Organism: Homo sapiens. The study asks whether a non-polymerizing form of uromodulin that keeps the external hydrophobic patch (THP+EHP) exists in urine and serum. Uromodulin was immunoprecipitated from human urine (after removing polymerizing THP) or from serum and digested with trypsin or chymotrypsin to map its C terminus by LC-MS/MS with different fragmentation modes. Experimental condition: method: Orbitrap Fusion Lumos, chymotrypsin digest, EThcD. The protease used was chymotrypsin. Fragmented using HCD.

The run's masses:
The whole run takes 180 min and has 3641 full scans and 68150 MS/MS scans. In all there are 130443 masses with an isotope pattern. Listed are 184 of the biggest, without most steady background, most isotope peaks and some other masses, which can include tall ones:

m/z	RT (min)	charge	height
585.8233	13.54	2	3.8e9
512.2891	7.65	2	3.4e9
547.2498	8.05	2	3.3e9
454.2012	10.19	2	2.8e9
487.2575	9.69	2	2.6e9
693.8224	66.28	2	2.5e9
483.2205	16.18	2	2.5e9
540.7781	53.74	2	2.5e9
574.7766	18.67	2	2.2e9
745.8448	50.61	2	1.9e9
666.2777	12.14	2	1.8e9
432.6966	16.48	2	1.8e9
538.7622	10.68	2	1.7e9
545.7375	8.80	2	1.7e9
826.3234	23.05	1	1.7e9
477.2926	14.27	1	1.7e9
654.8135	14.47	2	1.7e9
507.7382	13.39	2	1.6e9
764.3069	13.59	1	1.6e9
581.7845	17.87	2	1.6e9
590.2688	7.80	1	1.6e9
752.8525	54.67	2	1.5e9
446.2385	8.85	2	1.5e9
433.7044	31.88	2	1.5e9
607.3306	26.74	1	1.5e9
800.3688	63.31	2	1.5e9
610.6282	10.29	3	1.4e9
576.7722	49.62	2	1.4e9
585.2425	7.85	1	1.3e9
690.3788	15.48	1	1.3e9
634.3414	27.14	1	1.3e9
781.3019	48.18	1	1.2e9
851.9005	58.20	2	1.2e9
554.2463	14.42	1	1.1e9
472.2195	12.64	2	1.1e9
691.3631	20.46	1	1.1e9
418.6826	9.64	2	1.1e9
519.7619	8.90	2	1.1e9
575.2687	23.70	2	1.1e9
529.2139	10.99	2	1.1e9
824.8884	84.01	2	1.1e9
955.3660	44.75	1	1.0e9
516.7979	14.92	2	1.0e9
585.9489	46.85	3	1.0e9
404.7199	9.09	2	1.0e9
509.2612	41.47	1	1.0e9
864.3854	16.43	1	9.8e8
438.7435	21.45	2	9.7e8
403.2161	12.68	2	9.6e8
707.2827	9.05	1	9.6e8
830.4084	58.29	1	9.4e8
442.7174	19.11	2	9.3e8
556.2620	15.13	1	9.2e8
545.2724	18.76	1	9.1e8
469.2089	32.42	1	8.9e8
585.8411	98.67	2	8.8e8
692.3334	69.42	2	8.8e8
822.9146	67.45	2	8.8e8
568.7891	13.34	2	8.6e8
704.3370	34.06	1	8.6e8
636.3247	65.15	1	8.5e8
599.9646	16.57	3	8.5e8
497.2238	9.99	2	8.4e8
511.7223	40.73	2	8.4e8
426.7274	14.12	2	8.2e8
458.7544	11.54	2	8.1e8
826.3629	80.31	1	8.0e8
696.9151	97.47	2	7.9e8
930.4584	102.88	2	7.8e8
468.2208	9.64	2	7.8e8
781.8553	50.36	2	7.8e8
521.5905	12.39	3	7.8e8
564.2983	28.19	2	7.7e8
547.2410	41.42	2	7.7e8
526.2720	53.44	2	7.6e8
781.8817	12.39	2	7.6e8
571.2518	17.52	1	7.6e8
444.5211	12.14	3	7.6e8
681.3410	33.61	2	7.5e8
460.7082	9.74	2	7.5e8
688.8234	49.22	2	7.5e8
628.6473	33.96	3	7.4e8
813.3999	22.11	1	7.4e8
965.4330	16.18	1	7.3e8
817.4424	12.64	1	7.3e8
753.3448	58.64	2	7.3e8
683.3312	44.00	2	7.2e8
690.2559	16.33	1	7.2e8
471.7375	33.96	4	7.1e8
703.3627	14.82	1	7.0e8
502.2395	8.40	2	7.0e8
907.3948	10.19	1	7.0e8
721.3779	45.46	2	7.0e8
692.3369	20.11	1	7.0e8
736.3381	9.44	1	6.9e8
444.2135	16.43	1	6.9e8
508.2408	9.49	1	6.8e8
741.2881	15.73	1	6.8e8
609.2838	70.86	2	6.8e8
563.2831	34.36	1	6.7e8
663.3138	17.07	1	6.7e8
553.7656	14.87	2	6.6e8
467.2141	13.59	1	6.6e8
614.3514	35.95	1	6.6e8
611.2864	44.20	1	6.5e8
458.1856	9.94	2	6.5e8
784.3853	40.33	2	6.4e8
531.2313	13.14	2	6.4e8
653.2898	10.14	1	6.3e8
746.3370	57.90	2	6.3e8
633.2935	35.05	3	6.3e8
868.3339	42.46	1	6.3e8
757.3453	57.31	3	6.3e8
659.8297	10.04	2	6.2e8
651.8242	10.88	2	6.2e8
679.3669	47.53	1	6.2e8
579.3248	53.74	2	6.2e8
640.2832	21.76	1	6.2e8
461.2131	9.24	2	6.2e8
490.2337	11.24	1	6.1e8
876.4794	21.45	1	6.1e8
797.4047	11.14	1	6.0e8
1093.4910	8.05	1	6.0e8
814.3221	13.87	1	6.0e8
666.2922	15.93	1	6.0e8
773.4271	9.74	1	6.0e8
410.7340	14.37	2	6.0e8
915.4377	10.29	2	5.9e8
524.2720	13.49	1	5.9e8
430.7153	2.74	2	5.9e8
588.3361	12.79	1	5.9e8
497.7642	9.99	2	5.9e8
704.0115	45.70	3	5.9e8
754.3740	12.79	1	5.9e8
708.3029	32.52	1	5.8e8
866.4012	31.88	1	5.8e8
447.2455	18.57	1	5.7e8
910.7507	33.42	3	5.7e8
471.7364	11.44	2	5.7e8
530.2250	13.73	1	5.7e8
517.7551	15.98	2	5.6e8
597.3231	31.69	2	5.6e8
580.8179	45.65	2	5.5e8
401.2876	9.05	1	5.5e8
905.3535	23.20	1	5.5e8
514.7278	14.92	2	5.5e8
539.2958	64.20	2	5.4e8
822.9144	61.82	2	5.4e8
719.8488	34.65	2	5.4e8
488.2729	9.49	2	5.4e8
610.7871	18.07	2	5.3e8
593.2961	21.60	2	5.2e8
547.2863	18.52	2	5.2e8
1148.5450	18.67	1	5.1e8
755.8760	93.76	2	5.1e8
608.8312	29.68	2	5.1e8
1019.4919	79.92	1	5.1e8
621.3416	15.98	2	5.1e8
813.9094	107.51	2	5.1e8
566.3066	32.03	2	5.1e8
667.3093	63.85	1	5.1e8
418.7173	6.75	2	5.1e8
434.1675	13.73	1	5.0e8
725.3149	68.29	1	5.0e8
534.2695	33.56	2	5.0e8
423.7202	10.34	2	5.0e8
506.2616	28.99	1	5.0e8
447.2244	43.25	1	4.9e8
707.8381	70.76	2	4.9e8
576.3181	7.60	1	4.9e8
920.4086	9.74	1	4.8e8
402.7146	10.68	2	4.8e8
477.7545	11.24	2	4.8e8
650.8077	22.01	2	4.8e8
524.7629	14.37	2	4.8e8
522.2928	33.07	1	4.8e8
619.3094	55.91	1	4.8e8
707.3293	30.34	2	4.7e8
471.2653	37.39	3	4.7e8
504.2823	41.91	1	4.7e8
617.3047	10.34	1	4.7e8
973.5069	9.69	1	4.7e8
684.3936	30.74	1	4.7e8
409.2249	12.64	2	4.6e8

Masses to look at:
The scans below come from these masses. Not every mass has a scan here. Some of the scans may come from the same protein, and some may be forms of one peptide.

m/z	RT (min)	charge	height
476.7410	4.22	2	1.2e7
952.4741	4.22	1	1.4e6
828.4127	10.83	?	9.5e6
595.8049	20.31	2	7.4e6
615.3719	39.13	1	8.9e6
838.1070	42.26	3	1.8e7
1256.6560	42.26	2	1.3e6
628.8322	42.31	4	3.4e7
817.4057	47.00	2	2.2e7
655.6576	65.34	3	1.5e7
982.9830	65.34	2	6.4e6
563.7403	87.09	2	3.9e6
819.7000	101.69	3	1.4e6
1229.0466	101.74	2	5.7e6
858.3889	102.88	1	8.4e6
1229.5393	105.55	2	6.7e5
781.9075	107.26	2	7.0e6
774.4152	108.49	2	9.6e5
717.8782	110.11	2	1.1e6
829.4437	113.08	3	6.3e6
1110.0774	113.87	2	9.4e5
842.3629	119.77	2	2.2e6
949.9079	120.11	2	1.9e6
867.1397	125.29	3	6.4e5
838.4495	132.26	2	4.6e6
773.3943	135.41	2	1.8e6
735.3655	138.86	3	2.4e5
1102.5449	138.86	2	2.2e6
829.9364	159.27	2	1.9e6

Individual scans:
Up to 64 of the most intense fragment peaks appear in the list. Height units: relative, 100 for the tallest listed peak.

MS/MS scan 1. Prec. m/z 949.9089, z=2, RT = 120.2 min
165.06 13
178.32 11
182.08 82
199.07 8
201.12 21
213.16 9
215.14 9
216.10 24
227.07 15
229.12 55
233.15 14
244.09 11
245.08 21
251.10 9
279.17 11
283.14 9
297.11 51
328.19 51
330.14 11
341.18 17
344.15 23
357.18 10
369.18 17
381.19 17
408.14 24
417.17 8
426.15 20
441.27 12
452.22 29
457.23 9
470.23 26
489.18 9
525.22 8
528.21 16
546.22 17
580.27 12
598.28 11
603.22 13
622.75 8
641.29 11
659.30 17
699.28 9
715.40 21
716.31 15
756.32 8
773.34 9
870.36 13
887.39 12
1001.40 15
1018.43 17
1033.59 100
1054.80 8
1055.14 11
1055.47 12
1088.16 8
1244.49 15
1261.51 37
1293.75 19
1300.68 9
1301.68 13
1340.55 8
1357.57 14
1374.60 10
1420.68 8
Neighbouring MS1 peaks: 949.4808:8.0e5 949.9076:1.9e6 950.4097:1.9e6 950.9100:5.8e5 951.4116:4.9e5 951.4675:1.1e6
Peptide: SQNSELNNMQDLVEDY [confident]
Annotation:
mz,ion
182.08,y1
199.07,b2-NH3
216.10,b2
297.11,y2
328.19,int. DLV
330.14,b3
344.15,int. VED
357.18,int. ELN
408.14,y3-H2O
417.17,b4
426.15,y3
457.23,int. DLVE
489.18,int. NMQD
525.22,y4
528.21,b5-H2O
546.22,b5
641.29,b6-H2O
659.30,b6
756.32,b7-NH3
773.34,b7
870.36,b8-NH3
887.39,b8
1001.40,b9-NH3
1018.43,b9
1244.49,b11-NH3
1261.51,b11
1357.57,b12-NH3
1374.60,b12

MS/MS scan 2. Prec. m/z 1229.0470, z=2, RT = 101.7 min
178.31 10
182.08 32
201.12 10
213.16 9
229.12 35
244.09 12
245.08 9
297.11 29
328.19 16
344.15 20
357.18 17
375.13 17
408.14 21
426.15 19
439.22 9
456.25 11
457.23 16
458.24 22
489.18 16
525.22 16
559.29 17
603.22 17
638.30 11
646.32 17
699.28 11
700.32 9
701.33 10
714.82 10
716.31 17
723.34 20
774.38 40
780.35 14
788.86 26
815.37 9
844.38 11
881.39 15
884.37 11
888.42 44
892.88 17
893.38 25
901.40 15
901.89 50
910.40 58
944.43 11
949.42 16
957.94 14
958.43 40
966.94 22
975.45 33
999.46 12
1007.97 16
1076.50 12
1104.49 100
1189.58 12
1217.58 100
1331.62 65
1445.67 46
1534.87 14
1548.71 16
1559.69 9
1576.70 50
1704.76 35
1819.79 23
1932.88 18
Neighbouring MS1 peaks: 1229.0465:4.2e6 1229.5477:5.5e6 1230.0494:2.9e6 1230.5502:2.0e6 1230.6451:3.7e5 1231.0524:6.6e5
Relative to scan 1, the neutral mass is about 558.28 Da heavier. Shared peaks include that scan's y1, y2, y3 and y4. Moved by the same mass: scan 1's b2 to 774.38 (b7 here), b3 to 888.42 (b8 here), b4 to 975.45 (b9 here), b5 to 1104.49 (b10 here), b6 to 1217.58 (b11 here).
Peptide: TAERTSQNSELNNMQDLVEDY [confident]
Annotation:
mz,ion
182.08,y1
201.12,int. DL-CO
213.16,int. LV
229.12,int. DL
244.09,int. QD
245.08,int. ED
297.11,y2
328.19,int. DLV
344.15,int. VED
357.18,int. ELN
375.13,int. MQD
408.14,y3-H2O
426.15,y3
456.25,int. QDLV
457.23,int. DLVE
458.24,b4
489.18,int. NMQD
525.22,y4
559.29,b5
638.30,y5
646.32,b6
714.82,b13-NH3^2+
723.34,b13^2+
774.38,b7
780.35,b14-NH3^2+
788.86,b14^2+
844.38,b15-NH3^2+
881.39,y7
888.42,b8
901.40,b16-H2O^2+
901.89,b16-NH3^2+
910.40,b16^2+
957.94,b17-H2O^2+
958.43,b9-NH3
966.94,b17^2+
975.45,b9
1007.97,b18-NH3^2+
1076.50,a10
1104.49,b10
1189.58,a11
1217.58,b11
1331.62,b12
1445.67,b13
1548.71,a14
1559.69,b14-NH3
1576.70,b14
1704.76,b15
1819.79,b16
1932.88,b17

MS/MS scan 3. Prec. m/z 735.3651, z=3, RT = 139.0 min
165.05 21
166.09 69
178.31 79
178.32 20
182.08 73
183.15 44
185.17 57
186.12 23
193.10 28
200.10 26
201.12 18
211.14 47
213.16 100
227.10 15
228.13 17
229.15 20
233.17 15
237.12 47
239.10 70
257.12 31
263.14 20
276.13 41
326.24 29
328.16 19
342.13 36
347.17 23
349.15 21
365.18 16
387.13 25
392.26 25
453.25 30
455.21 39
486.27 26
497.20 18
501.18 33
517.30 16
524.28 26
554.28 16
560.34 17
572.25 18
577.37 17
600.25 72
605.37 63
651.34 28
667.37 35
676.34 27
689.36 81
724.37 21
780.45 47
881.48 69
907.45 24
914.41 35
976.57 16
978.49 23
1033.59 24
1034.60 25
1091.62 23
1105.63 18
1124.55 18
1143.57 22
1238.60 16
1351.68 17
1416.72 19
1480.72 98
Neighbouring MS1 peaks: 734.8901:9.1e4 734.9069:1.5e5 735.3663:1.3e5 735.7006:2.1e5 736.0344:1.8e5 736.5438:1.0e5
Peptide: (-17.03)-QQM(+15.99)NVGTRPINLEPIFQGY [confident]
Annotation:
mz,ion
182.08,y1
239.10,y2
349.15,y3-H2O
387.13,b3
486.27,int. PIFQ
497.20,y4-NH3
501.18,b4
572.25,a5
600.25,b5
676.34,b12^2+
724.37,y6
914.41,b8
1124.55,b10
1238.60,b11
1351.68,b12
1416.72,b13-CH4SO
1480.72,b13

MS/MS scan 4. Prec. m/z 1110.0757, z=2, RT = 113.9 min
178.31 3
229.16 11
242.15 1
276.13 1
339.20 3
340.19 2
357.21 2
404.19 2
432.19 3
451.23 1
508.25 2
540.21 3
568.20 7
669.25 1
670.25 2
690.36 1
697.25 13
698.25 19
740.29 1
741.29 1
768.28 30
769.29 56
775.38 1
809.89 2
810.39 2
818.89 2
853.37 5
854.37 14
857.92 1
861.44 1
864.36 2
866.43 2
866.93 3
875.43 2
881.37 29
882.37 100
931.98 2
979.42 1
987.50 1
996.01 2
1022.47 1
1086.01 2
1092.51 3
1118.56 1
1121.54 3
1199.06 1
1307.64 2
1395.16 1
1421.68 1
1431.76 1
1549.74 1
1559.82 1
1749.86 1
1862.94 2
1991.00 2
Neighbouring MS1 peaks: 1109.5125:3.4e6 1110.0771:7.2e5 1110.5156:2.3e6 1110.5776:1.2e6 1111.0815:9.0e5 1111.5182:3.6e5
Peptide: GPGGYPGGIHEVSVNQSLLQPL [probable]
Annotation:
mz,ion
229.16,y2
339.20,y3-H2O
340.19,y3-NH3
357.21,y3
404.19,a5
432.19,b5
775.38,b16^2+
809.89,b17-H2O^2+
810.39,b17-NH3^2+
818.89,b17^2+
866.43,b18-H2O^2+
866.93,b18-NH3^2+
875.43,b18^2+
931.98,b19^2+
987.50,b20-NH3^2+
996.01,b20^2+
1022.47,b11
1121.54,b12
1307.64,b14
1421.68,b15
1549.74,b16
1749.86,b18
1862.94,b19
1991.00,b20

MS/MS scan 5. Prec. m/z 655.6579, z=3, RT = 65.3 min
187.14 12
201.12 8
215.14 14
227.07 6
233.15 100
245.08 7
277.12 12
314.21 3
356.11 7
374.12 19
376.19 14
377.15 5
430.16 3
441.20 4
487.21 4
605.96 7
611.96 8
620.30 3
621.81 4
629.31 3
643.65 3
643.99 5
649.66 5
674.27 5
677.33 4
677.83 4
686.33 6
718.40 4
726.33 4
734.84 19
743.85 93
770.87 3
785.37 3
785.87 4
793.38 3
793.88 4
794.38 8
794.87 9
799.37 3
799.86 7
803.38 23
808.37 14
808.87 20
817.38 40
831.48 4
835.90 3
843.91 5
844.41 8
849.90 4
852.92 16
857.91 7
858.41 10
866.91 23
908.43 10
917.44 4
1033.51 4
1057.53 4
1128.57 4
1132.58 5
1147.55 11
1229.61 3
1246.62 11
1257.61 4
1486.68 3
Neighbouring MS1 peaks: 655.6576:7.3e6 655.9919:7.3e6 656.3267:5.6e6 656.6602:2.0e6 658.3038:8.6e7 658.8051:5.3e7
Peptide: EDEINKRTAAENDFVTL [confident]
Annotation:
mz,ion
201.12,int. VT
215.14,y2-H2O
227.07,b2-H2O
233.15,y2
245.08,b2
314.21,y3-H2O
356.11,b3-H2O
374.12,b3
377.15,int. NDF
430.16,int. AEND
487.21,b4
620.30,b11-H2O^2+
629.31,b11^2+
649.66,prec-H2O^3+
677.33,b12-H2O^2+
677.83,b12-H2O^2+ isotope
686.33,b12^2+
734.84,b13-H2O^2+
743.85,b13^2+
808.37,b14-H2O^2+
808.87,b14-NH3^2+
817.38,b14^2+
857.91,b15-H2O^2+
858.41,b15-NH3^2+
866.91,b15^2+
908.43,y8
917.44,b16^2+
1057.53,b9
1128.57,b10
1257.61,b11
1486.68,b13

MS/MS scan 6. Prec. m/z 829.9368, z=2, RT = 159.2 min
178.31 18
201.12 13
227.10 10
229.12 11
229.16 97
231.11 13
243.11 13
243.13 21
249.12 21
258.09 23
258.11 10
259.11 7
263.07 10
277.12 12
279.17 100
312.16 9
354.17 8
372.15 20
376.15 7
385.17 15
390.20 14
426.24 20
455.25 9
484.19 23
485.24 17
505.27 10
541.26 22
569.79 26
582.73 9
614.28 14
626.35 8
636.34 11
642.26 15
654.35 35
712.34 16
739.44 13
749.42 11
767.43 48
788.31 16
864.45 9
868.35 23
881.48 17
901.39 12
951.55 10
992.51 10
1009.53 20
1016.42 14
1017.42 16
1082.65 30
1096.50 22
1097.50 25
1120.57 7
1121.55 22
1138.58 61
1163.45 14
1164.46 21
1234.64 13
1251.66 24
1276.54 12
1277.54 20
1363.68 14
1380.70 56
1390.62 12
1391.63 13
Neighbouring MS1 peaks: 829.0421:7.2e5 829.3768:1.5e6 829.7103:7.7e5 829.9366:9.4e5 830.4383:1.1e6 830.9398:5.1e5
Peptide: (-17.03)-QSKVDLLNQEIEFL [confident]
Annotation:
mz,ion
201.12,int. DL-CO
229.12,int. DL
243.11,int. NQ
243.13,int. EI
249.12,int. EF-CO
258.11,int. QE
259.11,int. EF-H2O
277.12,int. EF
279.17,y2
372.15,int. NQE
390.20,y3-H2O
426.24,b4
485.24,int. LNQE
505.27,b9^2+
541.26,b5
569.79,b10^2+
626.35,a6
636.34,b6-H2O
654.35,b6
739.44,a7
749.42,b7-H2O
767.43,b7
864.45,b8-NH3
881.48,b8
992.51,b9-NH3
1009.53,b9
1120.57,b10-H2O
1121.55,b10-NH3
1138.58,b10
1234.64,b11-NH3
1251.66,b11
1363.68,b12-NH3
1380.70,b12

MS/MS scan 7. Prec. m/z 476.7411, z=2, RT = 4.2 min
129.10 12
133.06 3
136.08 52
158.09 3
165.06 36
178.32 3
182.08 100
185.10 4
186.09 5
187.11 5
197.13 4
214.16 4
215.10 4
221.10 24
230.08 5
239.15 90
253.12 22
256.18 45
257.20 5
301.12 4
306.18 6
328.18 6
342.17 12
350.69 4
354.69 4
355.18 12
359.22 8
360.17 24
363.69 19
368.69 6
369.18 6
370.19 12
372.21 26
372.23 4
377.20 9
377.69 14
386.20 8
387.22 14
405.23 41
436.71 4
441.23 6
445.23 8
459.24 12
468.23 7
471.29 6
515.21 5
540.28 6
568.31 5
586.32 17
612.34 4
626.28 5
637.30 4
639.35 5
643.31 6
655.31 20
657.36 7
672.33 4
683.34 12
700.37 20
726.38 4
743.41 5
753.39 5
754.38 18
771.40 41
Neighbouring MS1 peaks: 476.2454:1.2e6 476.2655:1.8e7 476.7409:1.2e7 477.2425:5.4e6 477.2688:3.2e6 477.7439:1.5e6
Peptide: KKDVDNAY [confident]
Annotation:
mz,ion
136.08,Imm-Y
158.09,int. NA-CO
182.08,y1
186.09,int. NA
187.11,int. DV-CO
215.10,int. DV
230.08,int. DN
253.12,y2
257.20,b2
301.12,int. DNA
342.17,b6-NH3^2+
350.69,b6^2+
372.23,b3
377.20,b7-H2O^2+
377.69,b7-NH3^2+
386.20,b7^2+
468.23,prec-NH3^2+
471.29,b4
568.31,b5-H2O
586.32,b5
683.34,b6-NH3
700.37,b6
743.41,a7
753.39,b7-H2O
754.38,b7-NH3
771.40,b7

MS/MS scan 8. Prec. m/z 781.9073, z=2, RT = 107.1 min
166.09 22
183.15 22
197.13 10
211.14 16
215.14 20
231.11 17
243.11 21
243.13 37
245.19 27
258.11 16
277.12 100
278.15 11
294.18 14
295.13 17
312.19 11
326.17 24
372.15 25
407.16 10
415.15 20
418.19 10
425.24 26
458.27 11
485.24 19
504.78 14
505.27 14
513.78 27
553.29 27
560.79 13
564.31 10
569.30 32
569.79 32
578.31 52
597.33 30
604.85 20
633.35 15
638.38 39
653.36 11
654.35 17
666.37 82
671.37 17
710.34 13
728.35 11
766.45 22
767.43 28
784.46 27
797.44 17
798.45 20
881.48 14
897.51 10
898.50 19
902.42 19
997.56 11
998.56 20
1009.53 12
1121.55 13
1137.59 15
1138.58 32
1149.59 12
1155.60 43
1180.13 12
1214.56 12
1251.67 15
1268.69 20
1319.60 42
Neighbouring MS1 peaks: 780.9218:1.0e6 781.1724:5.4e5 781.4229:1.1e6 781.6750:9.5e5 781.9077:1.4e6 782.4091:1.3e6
Peptide: QSKVDLLNQEIEF [confident]
Annotation:
mz,ion
166.09,y1
215.14,int. EI-CO
243.11,int. NQ
243.13,int. EI
258.11,int. QE
277.12,y2-H2O
295.13,y2
372.15,int. NQE
485.24,int. LNQE
504.78,b9-H2O^2+
505.27,b9-NH3^2+
513.78,b9^2+
569.30,b10-H2O^2+
569.79,b10-NH3^2+
578.31,b10^2+
653.36,b6-H2O
654.35,b6-NH3
671.37,b6
766.45,b7-H2O
767.43,b7-NH3
784.46,b7
881.48,b8-NH3
898.50,b8
1009.53,b9-NH3
1137.59,b10-H2O
1138.58,b10-NH3
1155.60,b10
1251.67,b11-NH3
1268.69,b11

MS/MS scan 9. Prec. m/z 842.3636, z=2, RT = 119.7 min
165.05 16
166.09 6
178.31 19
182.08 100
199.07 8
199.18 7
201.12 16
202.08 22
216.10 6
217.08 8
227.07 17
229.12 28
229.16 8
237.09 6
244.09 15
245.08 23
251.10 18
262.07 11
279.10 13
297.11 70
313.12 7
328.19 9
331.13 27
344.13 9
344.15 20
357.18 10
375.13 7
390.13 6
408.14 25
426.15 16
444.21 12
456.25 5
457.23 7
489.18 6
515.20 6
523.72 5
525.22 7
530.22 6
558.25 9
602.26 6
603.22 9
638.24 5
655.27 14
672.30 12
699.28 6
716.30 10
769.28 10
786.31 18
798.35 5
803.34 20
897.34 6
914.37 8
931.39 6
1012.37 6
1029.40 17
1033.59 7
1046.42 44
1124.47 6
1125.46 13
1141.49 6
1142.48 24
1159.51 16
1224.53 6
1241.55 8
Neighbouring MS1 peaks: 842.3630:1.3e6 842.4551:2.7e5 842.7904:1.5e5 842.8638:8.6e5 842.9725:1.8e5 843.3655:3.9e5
Against scan 1, this peptide measures about 215.09 Da lighter. Shared peaks include that scan's y1, y2, y3 and y4. Moved by the same mass: scan 1's b4 to 202.08 (b2 here), b5 to 331.13 (b3 here), b6 to 444.21 (b4 here), b7 to 558.25 (b5 here), b8 to 672.30 (b6 here).
Peptide: NSELNNMQDLVEDY [confident]
Annotation:
mz,ion
182.08,y1
199.07,int. SE-H2O
201.12,int. DL-CO
202.08,b2
216.10,int. QD-CO
217.08,int. SE
227.07,int. ED-H2O
229.12,int. DL
244.09,int. QD
245.08,int. ED
279.10,y2-H2O
297.11,y2
313.12,b3-H2O
328.19,int. DLV
331.13,b3
344.15,int. VED
357.18,int. ELN
375.13,int. MQD
408.14,y3-H2O
426.15,y3
444.21,b4
456.25,int. QDLV
457.23,int. DLVE
489.18,int. NMQD
525.22,y4
558.25,b5
655.27,b6-NH3
672.30,b6
786.31,b7-NH3
803.34,b7
914.37,b8-NH3
931.39,b8
1029.40,b9-NH3
1046.42,b9
1141.49,b10-H2O
1142.48,b10-NH3
1159.51,b10
1241.55,b11-NH3

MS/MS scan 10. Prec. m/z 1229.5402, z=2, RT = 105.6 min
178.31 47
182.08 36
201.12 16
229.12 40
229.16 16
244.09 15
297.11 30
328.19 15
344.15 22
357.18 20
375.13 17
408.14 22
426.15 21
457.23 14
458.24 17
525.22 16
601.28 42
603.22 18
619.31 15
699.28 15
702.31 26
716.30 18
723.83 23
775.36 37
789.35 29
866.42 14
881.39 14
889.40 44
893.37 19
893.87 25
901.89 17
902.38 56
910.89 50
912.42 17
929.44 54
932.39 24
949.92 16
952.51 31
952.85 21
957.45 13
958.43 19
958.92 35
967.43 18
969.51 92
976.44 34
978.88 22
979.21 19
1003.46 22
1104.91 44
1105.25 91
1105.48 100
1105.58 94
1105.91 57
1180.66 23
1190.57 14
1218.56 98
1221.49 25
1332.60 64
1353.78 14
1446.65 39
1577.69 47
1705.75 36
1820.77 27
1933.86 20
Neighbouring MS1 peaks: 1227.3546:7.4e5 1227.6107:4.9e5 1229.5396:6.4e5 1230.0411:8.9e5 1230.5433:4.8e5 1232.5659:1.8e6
Relative to scan 2, the neutral mass is about 0.99 Da heavier. The peaks in common include that scan's b4, y1, y2, y3, y4 and y7. Shifted by that mass: that scan's b7 to 775.36, b8 to 889.40, b9 to 976.44, b10 to 1105.48, b11 to 1218.56.
Peptide: TAERTSQ(+0.98)NSELNNMQDLVEDY [likely]; alternatively TAERTSQN(+0.98)SELNNMQDLVEDY [unlikely]
The fragments leave the site open.
Annotation (best match):
mz,ion
182.08,y1
201.12,int. DL-CO
229.12,int. DL
244.09,int. Q(+0.98)N
297.11,y2
328.19,int. DLV
344.15,int. VED
357.18,int. ELN
375.13,int. MQD
408.14,y3-H2O
426.15,y3
457.23,int. DLVE
458.24,b4
525.22,y4
723.83,b13^2+
775.36,b7
789.35,b14^2+
881.39,y7
889.40,b8
901.89,b16-H2O^2+
902.38,b16-NH3^2+
910.89,b16^2+
958.43,b9-H2O
958.92,b17-NH3^2+
967.43,b17^2+
976.44,b9
1105.48,b10
1190.57,a11
1218.56,b11
1332.60,b12
1446.65,b13
1577.69,b14
1705.75,b15
1820.77,b16
1933.86,b17

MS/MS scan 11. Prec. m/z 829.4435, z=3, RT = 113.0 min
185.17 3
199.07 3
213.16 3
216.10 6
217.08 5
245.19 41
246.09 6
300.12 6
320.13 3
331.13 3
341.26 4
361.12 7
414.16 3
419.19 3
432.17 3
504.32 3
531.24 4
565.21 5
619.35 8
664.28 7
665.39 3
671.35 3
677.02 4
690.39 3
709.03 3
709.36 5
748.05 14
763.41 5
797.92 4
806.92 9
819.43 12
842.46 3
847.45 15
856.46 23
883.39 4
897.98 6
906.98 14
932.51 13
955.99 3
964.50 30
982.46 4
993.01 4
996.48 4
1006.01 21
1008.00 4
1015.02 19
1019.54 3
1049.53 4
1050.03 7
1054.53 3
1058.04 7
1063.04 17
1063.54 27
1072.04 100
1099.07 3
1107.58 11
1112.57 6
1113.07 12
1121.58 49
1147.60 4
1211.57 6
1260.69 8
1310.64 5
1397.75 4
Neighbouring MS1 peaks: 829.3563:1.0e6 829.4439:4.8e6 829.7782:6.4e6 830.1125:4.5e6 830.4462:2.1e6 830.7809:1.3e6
Peptide: KVLYDAEISQIHQSVTDTNVIL [confident]
Annotation:
mz,ion
185.17,int. VL-CO
199.07,int. TD-H2O
213.16,int. VL
216.10,int. SQ
217.08,int. TD
245.19,y2
331.13,int. DTN
341.26,b3
432.17,int. TDTN
504.32,b4
619.35,b5
690.39,b6
763.41,b13^2+
797.92,b14-H2O^2+
806.92,b14^2+
819.43,b7
847.45,b15-H2O^2+
856.46,b15^2+
897.98,b16-H2O^2+
906.98,b16^2+
932.51,b8
955.99,b17-NH3^2+
964.50,b17^2+
1006.01,b18-H2O^2+
1015.02,b18^2+
1019.54,b9
1063.04,b19-H2O^2+
1063.54,b19-NH3^2+
1072.04,b19^2+
1112.57,b20-H2O^2+
1113.07,b20-NH3^2+
1121.58,b20^2+
1147.60,b10
1260.69,b11
1397.75,b12

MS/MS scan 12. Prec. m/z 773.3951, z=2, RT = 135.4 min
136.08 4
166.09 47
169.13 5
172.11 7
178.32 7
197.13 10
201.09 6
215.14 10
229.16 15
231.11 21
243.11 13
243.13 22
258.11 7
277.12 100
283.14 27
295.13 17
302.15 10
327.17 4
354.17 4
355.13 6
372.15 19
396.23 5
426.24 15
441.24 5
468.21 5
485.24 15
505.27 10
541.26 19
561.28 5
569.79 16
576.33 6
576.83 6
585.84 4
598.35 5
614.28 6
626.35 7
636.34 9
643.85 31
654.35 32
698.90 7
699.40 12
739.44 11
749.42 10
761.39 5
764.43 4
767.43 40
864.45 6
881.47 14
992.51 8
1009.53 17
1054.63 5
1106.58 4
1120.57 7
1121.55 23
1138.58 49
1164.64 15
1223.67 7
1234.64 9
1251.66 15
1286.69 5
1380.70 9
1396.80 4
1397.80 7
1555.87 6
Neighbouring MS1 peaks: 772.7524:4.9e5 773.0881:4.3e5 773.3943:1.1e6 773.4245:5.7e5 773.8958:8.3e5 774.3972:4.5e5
Against scan 8, this peptide measures about 17.02 Da lighter. The peaks in common include that scan's y1 and y2. Moved by the same mass, divided by the ion's charge: that scan's b6 to 654.35, b7 to 767.43, b8 to 881.47, b9^2+ to 505.27, b10 to 1138.58.
Peptide: (-17.03)-QSKVDLLNQEIEF [confident]
Annotation:
mz,ion
166.09,y1
215.14,int. EI-CO
243.11,int. NQ
243.13,int. EI
258.11,int. QE
277.12,y2-H2O
295.13,y2
327.17,b3
372.15,int. NQE
426.24,b4
441.24,b8^2+
485.24,int. LNQE
505.27,b9^2+
541.26,b5
561.28,b10-NH3^2+
569.79,b10^2+
626.35,a6
636.34,b6-H2O
654.35,b6
739.44,a7
749.42,b7-H2O
767.43,b7
864.45,b8-NH3
881.47,b8
992.51,b9-NH3
1009.53,b9
1121.55,b10-NH3
1138.58,b10
1223.67,a11
1234.64,b11-NH3
1251.66,b11
1380.70,b12

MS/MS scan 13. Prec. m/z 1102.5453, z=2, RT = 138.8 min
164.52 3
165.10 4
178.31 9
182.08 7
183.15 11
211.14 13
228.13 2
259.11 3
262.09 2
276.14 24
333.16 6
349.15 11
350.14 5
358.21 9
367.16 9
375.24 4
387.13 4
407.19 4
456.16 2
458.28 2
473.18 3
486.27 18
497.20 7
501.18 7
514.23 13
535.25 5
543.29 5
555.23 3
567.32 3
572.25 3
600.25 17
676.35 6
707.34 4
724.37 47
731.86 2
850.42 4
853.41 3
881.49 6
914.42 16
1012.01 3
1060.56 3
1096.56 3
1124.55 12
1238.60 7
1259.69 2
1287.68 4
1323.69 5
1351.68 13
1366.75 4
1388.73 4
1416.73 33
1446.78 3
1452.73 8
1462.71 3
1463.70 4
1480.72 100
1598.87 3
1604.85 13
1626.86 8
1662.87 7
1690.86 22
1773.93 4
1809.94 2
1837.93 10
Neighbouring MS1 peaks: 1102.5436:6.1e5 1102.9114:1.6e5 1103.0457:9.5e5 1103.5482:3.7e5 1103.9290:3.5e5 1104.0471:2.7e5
Same neutral mass as scan 3, at another charge and at about the same time. Shared peaks include that scan's b8, b10, b11, b12, b12^2+, b13, y1 and y6.
Peptide: (-17.03)-QQM(+15.99)NVGTRPINLEPIFQGY [confident]
Annotation:
mz,ion
182.08,y1
183.15,int. PI-CO
211.14,int. PI
228.13,int. IN
262.09,int. M(+15.99)N
276.14,int. FQ
333.16,int. FQG
349.15,y3-H2O
350.14,y3-NH3
358.21,int. PIF
367.16,y3
387.13,b3
473.18,a4
486.27,int. PIFQ
497.20,y4-NH3
501.18,b4
514.23,y4
543.29,int. PIFQG
567.32,int. PINLE
572.25,a5
600.25,b5
676.35,b12^2+
707.34,y6-NH3
724.37,y6
731.86,b13-H2O^2+
850.42,b8-CH4SO
853.41,y7
914.42,b8
1012.01,b18^2+
1060.56,b10-CH4SO
1096.56,a10
1124.55,b10
1238.60,b11
1287.68,b12-CH4SO
1323.69,a12
1351.68,b12
1416.73,b13-CH4SO
1446.78,y12
1452.73,a13
1462.71,b13-H2O
1463.70,b13-NH3
1480.72,b13
1604.85,y14
1626.86,b15-CH4SO
1662.87,a15
1690.86,b15
1773.93,b16-CH4SO
1809.94,a16
1837.93,b16

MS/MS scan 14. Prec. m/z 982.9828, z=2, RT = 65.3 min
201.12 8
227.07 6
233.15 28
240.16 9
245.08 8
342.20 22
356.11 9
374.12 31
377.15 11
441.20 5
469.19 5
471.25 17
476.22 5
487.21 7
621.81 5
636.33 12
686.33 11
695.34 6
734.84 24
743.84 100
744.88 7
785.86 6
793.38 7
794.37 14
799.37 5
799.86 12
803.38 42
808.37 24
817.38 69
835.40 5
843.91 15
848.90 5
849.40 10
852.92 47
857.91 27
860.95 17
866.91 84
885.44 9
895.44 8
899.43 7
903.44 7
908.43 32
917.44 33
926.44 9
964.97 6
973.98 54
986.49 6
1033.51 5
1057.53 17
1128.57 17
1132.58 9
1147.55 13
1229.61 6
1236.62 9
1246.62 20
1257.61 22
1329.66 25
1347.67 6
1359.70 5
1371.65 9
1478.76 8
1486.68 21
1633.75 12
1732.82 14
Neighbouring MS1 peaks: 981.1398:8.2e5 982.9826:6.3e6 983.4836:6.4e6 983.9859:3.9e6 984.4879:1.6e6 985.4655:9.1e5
Same neutral mass as scan 5, at another charge and at about the same time. Shared peaks include scan 5's b12^2+, b13, b13^2+, b14^2+, b15^2+, b16^2+, y2 and y8.
Peptide: EDEINKRTAAENDFVTL [confident]
Annotation:
mz,ion
201.12,int. VT
227.07,b2-H2O
233.15,y2
245.08,b2
356.11,b3-H2O
374.12,b3
377.15,int. NDF
469.19,b4-H2O
476.22,int. NDFV
487.21,b4
686.33,b12^2+
734.84,b13-H2O^2+
743.84,b13^2+
808.37,b14-H2O^2+
817.38,b14^2+
857.91,b15-H2O^2+
860.95,y15^2+
866.91,b15^2+
885.44,b7
908.43,y8
917.44,b16^2+
973.98,prec-H2O^2+
986.49,b8
1057.53,b9
1128.57,b10
1236.62,y11
1257.61,b11
1371.65,b12
1478.76,y13
1486.68,b13
1633.75,b14
1732.82,b15

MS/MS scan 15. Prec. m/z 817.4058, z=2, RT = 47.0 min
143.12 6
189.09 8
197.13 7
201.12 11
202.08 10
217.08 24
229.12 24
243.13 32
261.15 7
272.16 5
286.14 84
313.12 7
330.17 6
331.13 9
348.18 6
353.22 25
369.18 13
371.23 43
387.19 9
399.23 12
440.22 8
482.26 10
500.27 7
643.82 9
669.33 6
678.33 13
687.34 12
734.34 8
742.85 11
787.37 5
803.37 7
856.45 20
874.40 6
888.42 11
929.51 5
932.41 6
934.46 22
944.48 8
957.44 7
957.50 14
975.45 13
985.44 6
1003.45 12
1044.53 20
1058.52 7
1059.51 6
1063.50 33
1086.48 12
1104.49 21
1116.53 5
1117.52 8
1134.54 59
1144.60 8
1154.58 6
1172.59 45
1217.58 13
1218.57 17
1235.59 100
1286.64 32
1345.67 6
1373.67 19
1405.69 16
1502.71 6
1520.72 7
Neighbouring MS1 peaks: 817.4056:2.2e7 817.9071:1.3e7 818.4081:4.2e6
Peptide: LDGLTAERTSQNSEL [confident]
Annotation:
mz,ion
189.09,int. TS
201.12,a2
202.08,int. NS
217.08,int. SE
229.12,b2
243.13,y2-H2O
261.15,y2
272.16,int. GLT
286.14,b3
313.12,int. NSE-H2O
330.17,y3-H2O
331.13,int. NSE
348.18,y3
371.23,a4
387.19,int. DGLT
399.23,b4
482.26,b5-H2O
500.27,b5
643.82,b12^2+
678.33,b13-H2O^2+
687.34,b13^2+
742.85,b14-H2O^2+
856.45,b8
929.51,a9
934.46,y8
957.50,b9
1044.53,b10
1063.50,y9
1116.53,y10-H2O
1117.52,y10-NH3
1134.54,y10
1144.60,a11
1154.58,b11-H2O
1172.59,b11
1217.58,y11-H2O
1218.57,y11-NH3
1235.59,y11
1286.64,b12
1345.67,a13
1373.67,b13
1405.69,y13
1502.71,b14
1520.72,y14

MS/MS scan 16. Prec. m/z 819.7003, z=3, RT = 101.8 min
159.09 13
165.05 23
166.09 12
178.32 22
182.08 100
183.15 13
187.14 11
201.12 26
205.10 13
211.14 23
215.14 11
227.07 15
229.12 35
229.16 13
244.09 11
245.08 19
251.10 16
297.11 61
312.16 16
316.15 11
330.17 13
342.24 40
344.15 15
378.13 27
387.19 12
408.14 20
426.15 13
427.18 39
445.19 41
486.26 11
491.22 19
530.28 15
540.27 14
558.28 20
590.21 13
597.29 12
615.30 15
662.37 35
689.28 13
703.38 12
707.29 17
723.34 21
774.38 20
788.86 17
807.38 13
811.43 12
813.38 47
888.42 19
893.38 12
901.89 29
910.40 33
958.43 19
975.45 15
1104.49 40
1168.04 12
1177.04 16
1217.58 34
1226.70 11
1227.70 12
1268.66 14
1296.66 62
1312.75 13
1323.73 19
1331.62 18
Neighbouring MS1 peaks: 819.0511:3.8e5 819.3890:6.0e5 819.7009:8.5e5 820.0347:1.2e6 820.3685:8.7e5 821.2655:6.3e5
Same neutral mass as scan 2, in a different charge state and at about the same time. Recurring here: that scan's b11, b12, b13^2+, b14^2+, b16^2+, y1, y2 and y3.
Peptide: TAERTSQNSELNNMQDLVEDY [confident]
Annotation:
mz,ion
182.08,y1
297.11,y2
312.16,int. SEL-H2O
330.17,int. SEL
344.15,int. VED
408.14,y3-H2O
426.15,y3
723.34,b13^2+
774.38,b7
788.86,b14^2+
888.42,b8
901.89,b16-NH3^2+
910.40,b16^2+
958.43,b9-NH3
975.45,b9
1104.49,b10
1217.58,b11
1331.62,b12

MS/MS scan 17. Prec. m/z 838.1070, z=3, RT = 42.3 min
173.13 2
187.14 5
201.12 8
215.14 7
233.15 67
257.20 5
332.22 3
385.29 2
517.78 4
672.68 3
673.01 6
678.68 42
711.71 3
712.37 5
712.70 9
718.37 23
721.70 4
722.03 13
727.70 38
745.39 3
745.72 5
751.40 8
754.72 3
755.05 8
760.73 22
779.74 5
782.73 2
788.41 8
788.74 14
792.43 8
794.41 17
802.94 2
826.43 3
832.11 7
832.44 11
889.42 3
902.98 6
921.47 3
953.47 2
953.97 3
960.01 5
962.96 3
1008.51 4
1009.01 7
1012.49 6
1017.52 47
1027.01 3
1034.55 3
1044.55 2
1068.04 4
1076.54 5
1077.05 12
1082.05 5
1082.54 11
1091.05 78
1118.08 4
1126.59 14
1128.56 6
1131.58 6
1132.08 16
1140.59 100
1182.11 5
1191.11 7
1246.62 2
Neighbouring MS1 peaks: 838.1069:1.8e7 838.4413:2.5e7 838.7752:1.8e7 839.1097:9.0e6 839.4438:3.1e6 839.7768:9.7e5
Relative to scan 5, this peptide measures about 547.35 Da heavier. The peaks in common include that scan's y2. Moved by the same mass, divided by the ion's charge: scan 5's b2 to 792.43 (b6 here), b3 to 921.47 (b7 here), b4 to 1034.55 (b8 here), b11^2+ to 902.98 (b15^2+ here), b12^2+ to 960.01 (b16^2+ here).
Peptide: KKKYEDEINKRTAAENDFVTL [confident]
Annotation:
mz,ion
173.13,int. VT-CO
201.12,int. VT
215.14,y2-H2O
233.15,y2
257.20,b2
332.22,y3
385.29,b3
517.78,b8^2+
792.43,b6
802.94,b13^2+
832.11,prec-H2O^3+
832.44,prec-NH3^3+
902.98,b15^2+
921.47,b7
960.01,b16^2+
1008.51,b17-H2O^2+
1009.01,b17-NH3^2+
1017.52,b17^2+
1034.55,b8
1082.05,b18-H2O^2+
1082.54,b18-NH3^2+
1091.05,b18^2+
1128.56,y19^2+
1132.08,b19-NH3^2+
1140.59,b19^2+
1182.11,b20-H2O^2+
1191.11,b20^2+

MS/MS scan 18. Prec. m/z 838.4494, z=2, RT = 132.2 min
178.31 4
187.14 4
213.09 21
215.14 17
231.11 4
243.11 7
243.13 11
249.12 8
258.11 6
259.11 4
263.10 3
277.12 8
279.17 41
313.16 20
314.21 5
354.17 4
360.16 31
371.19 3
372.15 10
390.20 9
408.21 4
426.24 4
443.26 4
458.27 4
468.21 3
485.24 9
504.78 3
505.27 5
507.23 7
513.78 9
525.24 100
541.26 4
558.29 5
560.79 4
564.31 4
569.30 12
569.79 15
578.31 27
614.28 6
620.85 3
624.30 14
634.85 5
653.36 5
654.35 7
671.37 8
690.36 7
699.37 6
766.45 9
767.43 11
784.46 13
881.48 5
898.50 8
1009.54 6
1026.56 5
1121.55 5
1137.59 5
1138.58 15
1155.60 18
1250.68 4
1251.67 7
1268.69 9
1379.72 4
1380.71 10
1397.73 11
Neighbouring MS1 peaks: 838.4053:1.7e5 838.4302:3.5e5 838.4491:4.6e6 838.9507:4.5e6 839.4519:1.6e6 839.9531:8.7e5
Compared with scan 6, the neutral mass is about 17.03 Da heavier. Recurring here: scan 6's y2. Shifted by that mass: scan 6's b4 to 443.26, b5 to 558.29, b6 to 671.37, b7 to 784.46, b8 to 898.50.
Peptide: QSKVDLLNQEIEFL [confident]
Annotation:
mz,ion
215.14,int. EI-CO
243.11,int. NQ
243.13,int. EI
249.12,int. EF-CO
258.11,int. QE
259.11,int. EF-H2O
277.12,int. EF
279.17,y2
371.19,int. QEI
372.15,int. NQE
390.20,y3-H2O
408.21,y3
426.24,b4-NH3
443.26,b4
485.24,int. LNQE
504.78,b9-H2O^2+
505.27,b9-NH3^2+
513.78,b9^2+
541.26,b5-NH3
558.29,b5
569.30,b10-H2O^2+
569.79,b10-NH3^2+
578.31,b10^2+
634.85,b11^2+
653.36,b6-H2O
654.35,b6-NH3
671.37,b6
690.36,b12-H2O^2+
699.37,b12^2+
766.45,b7-H2O
767.43,b7-NH3
784.46,b7
881.48,b8-NH3
898.50,b8
1009.54,b9-NH3
1026.56,b9
1137.59,b10-H2O
1138.58,b10-NH3
1155.60,b10
1250.68,b11-H2O
1251.67,b11-NH3
1268.69,b11
1379.72,b12-H2O
1380.71,b12-NH3
1397.73,b12

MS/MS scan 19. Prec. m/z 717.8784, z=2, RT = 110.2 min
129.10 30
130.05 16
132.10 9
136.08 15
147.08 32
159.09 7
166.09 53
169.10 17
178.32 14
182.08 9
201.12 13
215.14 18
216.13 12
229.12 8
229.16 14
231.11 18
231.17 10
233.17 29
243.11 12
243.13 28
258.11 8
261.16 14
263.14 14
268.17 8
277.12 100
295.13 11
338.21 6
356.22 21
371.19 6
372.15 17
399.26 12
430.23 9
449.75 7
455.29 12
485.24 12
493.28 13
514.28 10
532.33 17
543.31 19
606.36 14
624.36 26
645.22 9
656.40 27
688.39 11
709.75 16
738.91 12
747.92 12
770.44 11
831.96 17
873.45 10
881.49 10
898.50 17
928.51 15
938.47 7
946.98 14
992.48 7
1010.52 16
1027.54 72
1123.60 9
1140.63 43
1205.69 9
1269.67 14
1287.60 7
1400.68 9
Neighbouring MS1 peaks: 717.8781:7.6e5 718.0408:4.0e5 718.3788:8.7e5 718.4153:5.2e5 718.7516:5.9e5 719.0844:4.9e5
Compared with scan 8, the neutral mass is about 128.06 Da lighter. Recurring here: that scan's y1 and y2. Shifted by that mass, divided by the ion's charge: that scan's b6 to 543.31 (b5 here), b7 to 656.40 (b6 here), b8 to 770.44 (b7 here), b9^2+ to 449.75 (b8^2+ here), b10 to 1027.54 (b9 here).
Peptide: SKVDLLNQEIEF [confident]
Annotation:
mz,ion
166.09,y1
216.13,b2
277.12,y2-H2O
295.13,y2
371.19,int. QEI
372.15,int. NQE
430.23,b4
449.75,b8^2+
485.24,int. LNQE
514.28,b9^2+
543.31,b5
656.40,b6
770.44,b7
898.50,b8
1010.52,b9-NH3
1027.54,b9
1123.60,b10-NH3
1140.63,b10
1269.67,b11

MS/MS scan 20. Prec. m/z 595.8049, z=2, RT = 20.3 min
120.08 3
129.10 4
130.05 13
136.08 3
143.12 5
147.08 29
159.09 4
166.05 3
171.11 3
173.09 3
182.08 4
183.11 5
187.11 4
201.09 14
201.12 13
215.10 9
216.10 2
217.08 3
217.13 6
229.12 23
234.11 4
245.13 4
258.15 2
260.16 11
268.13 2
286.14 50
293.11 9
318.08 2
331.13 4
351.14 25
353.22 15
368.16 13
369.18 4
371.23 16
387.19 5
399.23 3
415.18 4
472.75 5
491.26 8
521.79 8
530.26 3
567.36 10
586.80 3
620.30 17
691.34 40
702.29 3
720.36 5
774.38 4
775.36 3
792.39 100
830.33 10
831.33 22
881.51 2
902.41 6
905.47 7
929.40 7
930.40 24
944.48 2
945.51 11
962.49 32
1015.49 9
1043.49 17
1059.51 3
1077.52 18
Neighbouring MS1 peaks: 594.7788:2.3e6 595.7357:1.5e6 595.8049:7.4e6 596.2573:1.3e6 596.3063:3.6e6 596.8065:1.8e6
Relative to scan 15, the neutral mass is about 443.20 Da lighter. Recurring here: that scan's b2, b3 and b4. Moved by the same mass: scan 15's y8 to 491.26 (y4 here), y9 to 620.30 (y5 here), y10 to 691.34 (y6 here), y11 to 792.39 (y7 here), y13 to 962.49 (y9 here).
Peptide: LDGLTAERTSQ [confident]
Annotation:
mz,ion
130.05,y1-NH3
143.12,int. GL-CO
147.08,y1
171.11,int. GL
173.09,int. TA
201.09,int. AE
201.12,a2
216.10,y2-H2O
217.08,y2-NH3
229.12,b2
234.11,y2
258.15,a3
268.13,b3-H2O
286.14,b3
371.23,a4
387.19,int. DGLT
399.23,b4
472.75,y9-H2O^2+
491.26,y4
530.26,y10-H2O^2+
586.80,prec-H2O^2+
620.30,y5
691.34,y6
774.38,y7-H2O
775.36,y7-NH3
792.39,y7
905.47,y8
944.48,y9-H2O
962.49,y9
1059.51,y10-H2O
1077.52,y10

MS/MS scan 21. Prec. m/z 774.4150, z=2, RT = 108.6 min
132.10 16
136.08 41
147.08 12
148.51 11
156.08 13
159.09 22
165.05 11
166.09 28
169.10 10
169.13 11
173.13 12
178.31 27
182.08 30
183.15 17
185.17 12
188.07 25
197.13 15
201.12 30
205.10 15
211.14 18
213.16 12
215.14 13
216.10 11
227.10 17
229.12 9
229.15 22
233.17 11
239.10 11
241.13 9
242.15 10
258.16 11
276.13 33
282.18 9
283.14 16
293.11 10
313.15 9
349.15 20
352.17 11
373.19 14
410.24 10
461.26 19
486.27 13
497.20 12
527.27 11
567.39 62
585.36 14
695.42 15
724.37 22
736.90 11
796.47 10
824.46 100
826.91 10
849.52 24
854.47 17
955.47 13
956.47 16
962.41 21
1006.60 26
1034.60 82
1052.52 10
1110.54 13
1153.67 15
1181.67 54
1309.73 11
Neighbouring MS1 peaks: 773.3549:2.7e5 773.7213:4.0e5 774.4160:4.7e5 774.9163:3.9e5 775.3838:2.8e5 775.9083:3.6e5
Relative to scan 3, this peptide measures about 656.26 Da lighter. The peaks in common include scan 3's y1, y2 and y6. Shifted by that mass: that scan's b8 to 258.16 (b2 here), b12 to 695.42 (b6 here), b13 to 824.46 (b7 here).
Peptide: TRPINLEPIFQGY [confident]
Annotation:
mz,ion
136.08,Imm-Y
182.08,y1
239.10,y2
241.13,b2-NH3
258.16,b2
349.15,y3-H2O
461.26,b8^2+
486.27,int. PIFQ
497.20,y4-NH3
695.42,b6
724.37,y6
796.47,a7
824.46,b7
1006.60,a9
1034.60,b9
1153.67,a10
1181.67,b10
1309.73,b11

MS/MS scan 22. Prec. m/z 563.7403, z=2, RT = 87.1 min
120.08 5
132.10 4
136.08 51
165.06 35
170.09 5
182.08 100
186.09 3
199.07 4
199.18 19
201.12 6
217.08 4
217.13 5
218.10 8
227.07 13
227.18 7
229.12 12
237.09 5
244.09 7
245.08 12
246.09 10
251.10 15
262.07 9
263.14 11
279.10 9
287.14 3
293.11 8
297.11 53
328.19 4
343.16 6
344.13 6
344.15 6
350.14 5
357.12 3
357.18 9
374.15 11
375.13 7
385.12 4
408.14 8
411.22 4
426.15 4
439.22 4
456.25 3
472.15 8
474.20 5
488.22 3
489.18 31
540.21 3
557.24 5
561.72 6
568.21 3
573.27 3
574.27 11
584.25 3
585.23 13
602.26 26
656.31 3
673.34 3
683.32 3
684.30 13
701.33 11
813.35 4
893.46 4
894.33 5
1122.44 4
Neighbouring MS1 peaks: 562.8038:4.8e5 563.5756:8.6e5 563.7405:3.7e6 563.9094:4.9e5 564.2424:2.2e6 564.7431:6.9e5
Relative to scan 9, the neutral mass is about 557.25 Da lighter. Shared peaks include scan 9's y1, y2 and y3. Shifted by that mass: scan 9's b7 to 246.09 (b2 here), b8 to 374.15 (b3 here), b9 to 489.18 (b4 here), b10 to 602.26 (b5 here).
Peptide: NMQDLVEDY [confident]
Annotation:
mz,ion
136.08,Imm-Y
182.08,y1
201.12,int. DL-CO
217.08,int. ED-CO
218.10,a2
227.07,int. ED-H2O
229.12,int. DL
244.09,int. QD
245.08,int. ED
246.09,b2
279.10,y2-H2O
297.11,y2
328.19,int. DLV
344.15,int. VED
357.12,b3-NH3
357.18,int. QDL
374.15,b3
375.13,int. MQD
408.14,y3-H2O
426.15,y3
456.25,int. QDLV
472.15,b4-NH3
488.22,int. MQDL
489.18,b4
574.27,a5
584.25,b5-H2O
585.23,b5-NH3
602.26,b5
673.34,a6
683.32,b6-H2O
684.30,b6-NH3
701.33,b6
813.35,b7-NH3

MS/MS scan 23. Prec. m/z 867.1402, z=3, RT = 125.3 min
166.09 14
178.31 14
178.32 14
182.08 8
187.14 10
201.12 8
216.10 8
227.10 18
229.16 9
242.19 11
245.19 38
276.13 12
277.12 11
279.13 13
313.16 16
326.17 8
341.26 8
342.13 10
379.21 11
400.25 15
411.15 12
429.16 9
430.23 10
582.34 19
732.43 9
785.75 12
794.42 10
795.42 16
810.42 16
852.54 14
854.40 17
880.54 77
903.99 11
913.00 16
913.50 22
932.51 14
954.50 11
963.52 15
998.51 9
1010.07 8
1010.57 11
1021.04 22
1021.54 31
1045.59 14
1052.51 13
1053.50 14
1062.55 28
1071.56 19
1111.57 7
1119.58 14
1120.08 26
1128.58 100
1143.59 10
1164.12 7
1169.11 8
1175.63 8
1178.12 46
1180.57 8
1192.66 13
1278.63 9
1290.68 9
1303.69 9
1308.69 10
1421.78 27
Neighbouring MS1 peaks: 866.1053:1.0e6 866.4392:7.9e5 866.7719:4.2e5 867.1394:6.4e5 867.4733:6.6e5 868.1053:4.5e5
Compared with scan 11, this peptide measures about 113.09 Da heavier. Recurring here: scan 11's y2. Shifted by that mass, divided by the ion's charge: that scan's b5 to 732.43 (b6 here), b7 to 932.51 (b8 here), b8 to 1045.59 (b9 here), b15^2+ to 913.00 (b16^2+ here), b16^2+ to 963.52 (b17^2+ here).
Peptide: LKVLYDAEISQIHQSVTDTNVIL [confident]
Annotation:
mz,ion
242.19,b2
245.19,y2
341.26,b3
379.21,int. QIH
732.43,b6
903.99,b16-H2O^2+
913.00,b16^2+
913.50,b16^2+ isotope
932.51,b8
963.52,b17^2+
1021.04,b18^2+
1021.54,b18^2+ isotope
1045.59,b9
1062.55,b19-H2O^2+
1071.56,b19^2+
1119.58,b20-H2O^2+
1120.08,b20-NH3^2+
1128.58,b20^2+
1169.11,b21-H2O^2+
1178.12,b21^2+

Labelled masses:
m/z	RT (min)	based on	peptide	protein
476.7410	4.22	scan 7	KKDVDNAY	KRT2 (or a close relative), a contaminant
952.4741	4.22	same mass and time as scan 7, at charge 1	KKDVDNAY	KRT2 (or a close relative), a contaminant
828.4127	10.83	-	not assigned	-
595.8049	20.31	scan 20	LDGLTAERTSQ	KRT2 (or a close relative), a contaminant
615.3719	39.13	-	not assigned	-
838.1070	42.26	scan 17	KKKYEDEINKRTAAENDFVTL	KRT2 (or a close relative), a contaminant
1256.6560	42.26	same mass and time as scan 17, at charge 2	KKKYEDEINKRTAAENDFVTL	KRT2 (or a close relative), a contaminant
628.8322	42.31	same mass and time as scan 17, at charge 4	KKKYEDEINKRTAAENDFVTL	KRT2 (or a close relative), a contaminant
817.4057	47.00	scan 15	LDGLTAERTSQNSEL	KRT2 (or a close relative), a contaminant
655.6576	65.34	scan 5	EDEINKRTAAENDFVTL	KRT2 (or a close relative), a contaminant
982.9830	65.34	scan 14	EDEINKRTAAENDFVTL	KRT2 (or a close relative), a contaminant
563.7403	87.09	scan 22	NMQDLVEDY	KRT2 (or a close relative), a contaminant
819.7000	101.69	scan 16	TAERTSQNSELNNMQDLVEDY	KRT2 (or a close relative), a contaminant
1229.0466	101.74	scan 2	TAERTSQNSELNNMQDLVEDY	KRT2 (or a close relative), a contaminant
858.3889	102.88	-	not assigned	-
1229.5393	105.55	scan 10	TAERTSQ(+0.98)NSELNNMQDLVEDY (site uncertain)	KRT2 (or a close relative), a contaminant
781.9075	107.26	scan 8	QSKVDLLNQEIEF	KRT2 (or a close relative), a contaminant
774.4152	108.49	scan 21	TRPINLEPIFQGY	KRT2 (or a close relative), a contaminant
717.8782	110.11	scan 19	SKVDLLNQEIEF	KRT2 (or a close relative), a contaminant
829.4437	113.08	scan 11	KVLYDAEISQIHQSVTDTNVIL	KRT2 (or a close relative), a contaminant
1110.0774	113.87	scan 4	GPGGYPGGIHEVSVNQSLLQPL	KRT2 (or a close relative), a contaminant
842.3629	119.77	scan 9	NSELNNMQDLVEDY	KRT2 (or a close relative), a contaminant
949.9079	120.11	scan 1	SQNSELNNMQDLVEDY	KRT2 (or a close relative), a contaminant
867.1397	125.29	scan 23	LKVLYDAEISQIHQSVTDTNVIL	KRT2 (or a close relative), a contaminant
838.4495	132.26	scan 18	QSKVDLLNQEIEFL	KRT2 (or a close relative), a contaminant
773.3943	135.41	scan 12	(-17.03)-QSKVDLLNQEIEF	KRT2 (or a close relative), a contaminant
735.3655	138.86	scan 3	(-17.03)-QQM(+15.99)NVGTRPINLEPIFQGY	KRT2 (or a close relative), a contaminant
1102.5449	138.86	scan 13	(-17.03)-QQM(+15.99)NVGTRPINLEPIFQGY	KRT2 (or a close relative), a contaminant
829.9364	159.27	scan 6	(-17.03)-QSKVDLLNQEIEFL	KRT2 (or a close relative), a contaminant

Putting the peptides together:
- Scans 1, 2, 3, 4, 5, 6, 7, 8, 9, 10, 11, 12, 13, 14, 15, 16, 17, 18, 19, 20, 21, 22 and 23: 17 peptides of Keratin, type II cytoskeletal 2 epidermal (KRT2, P35908), a common contaminant. These scans cover residues 142-163, 214-232, 240-293 and 300-335 of its 639 residues. 1 of the peptides could also come from a close relative.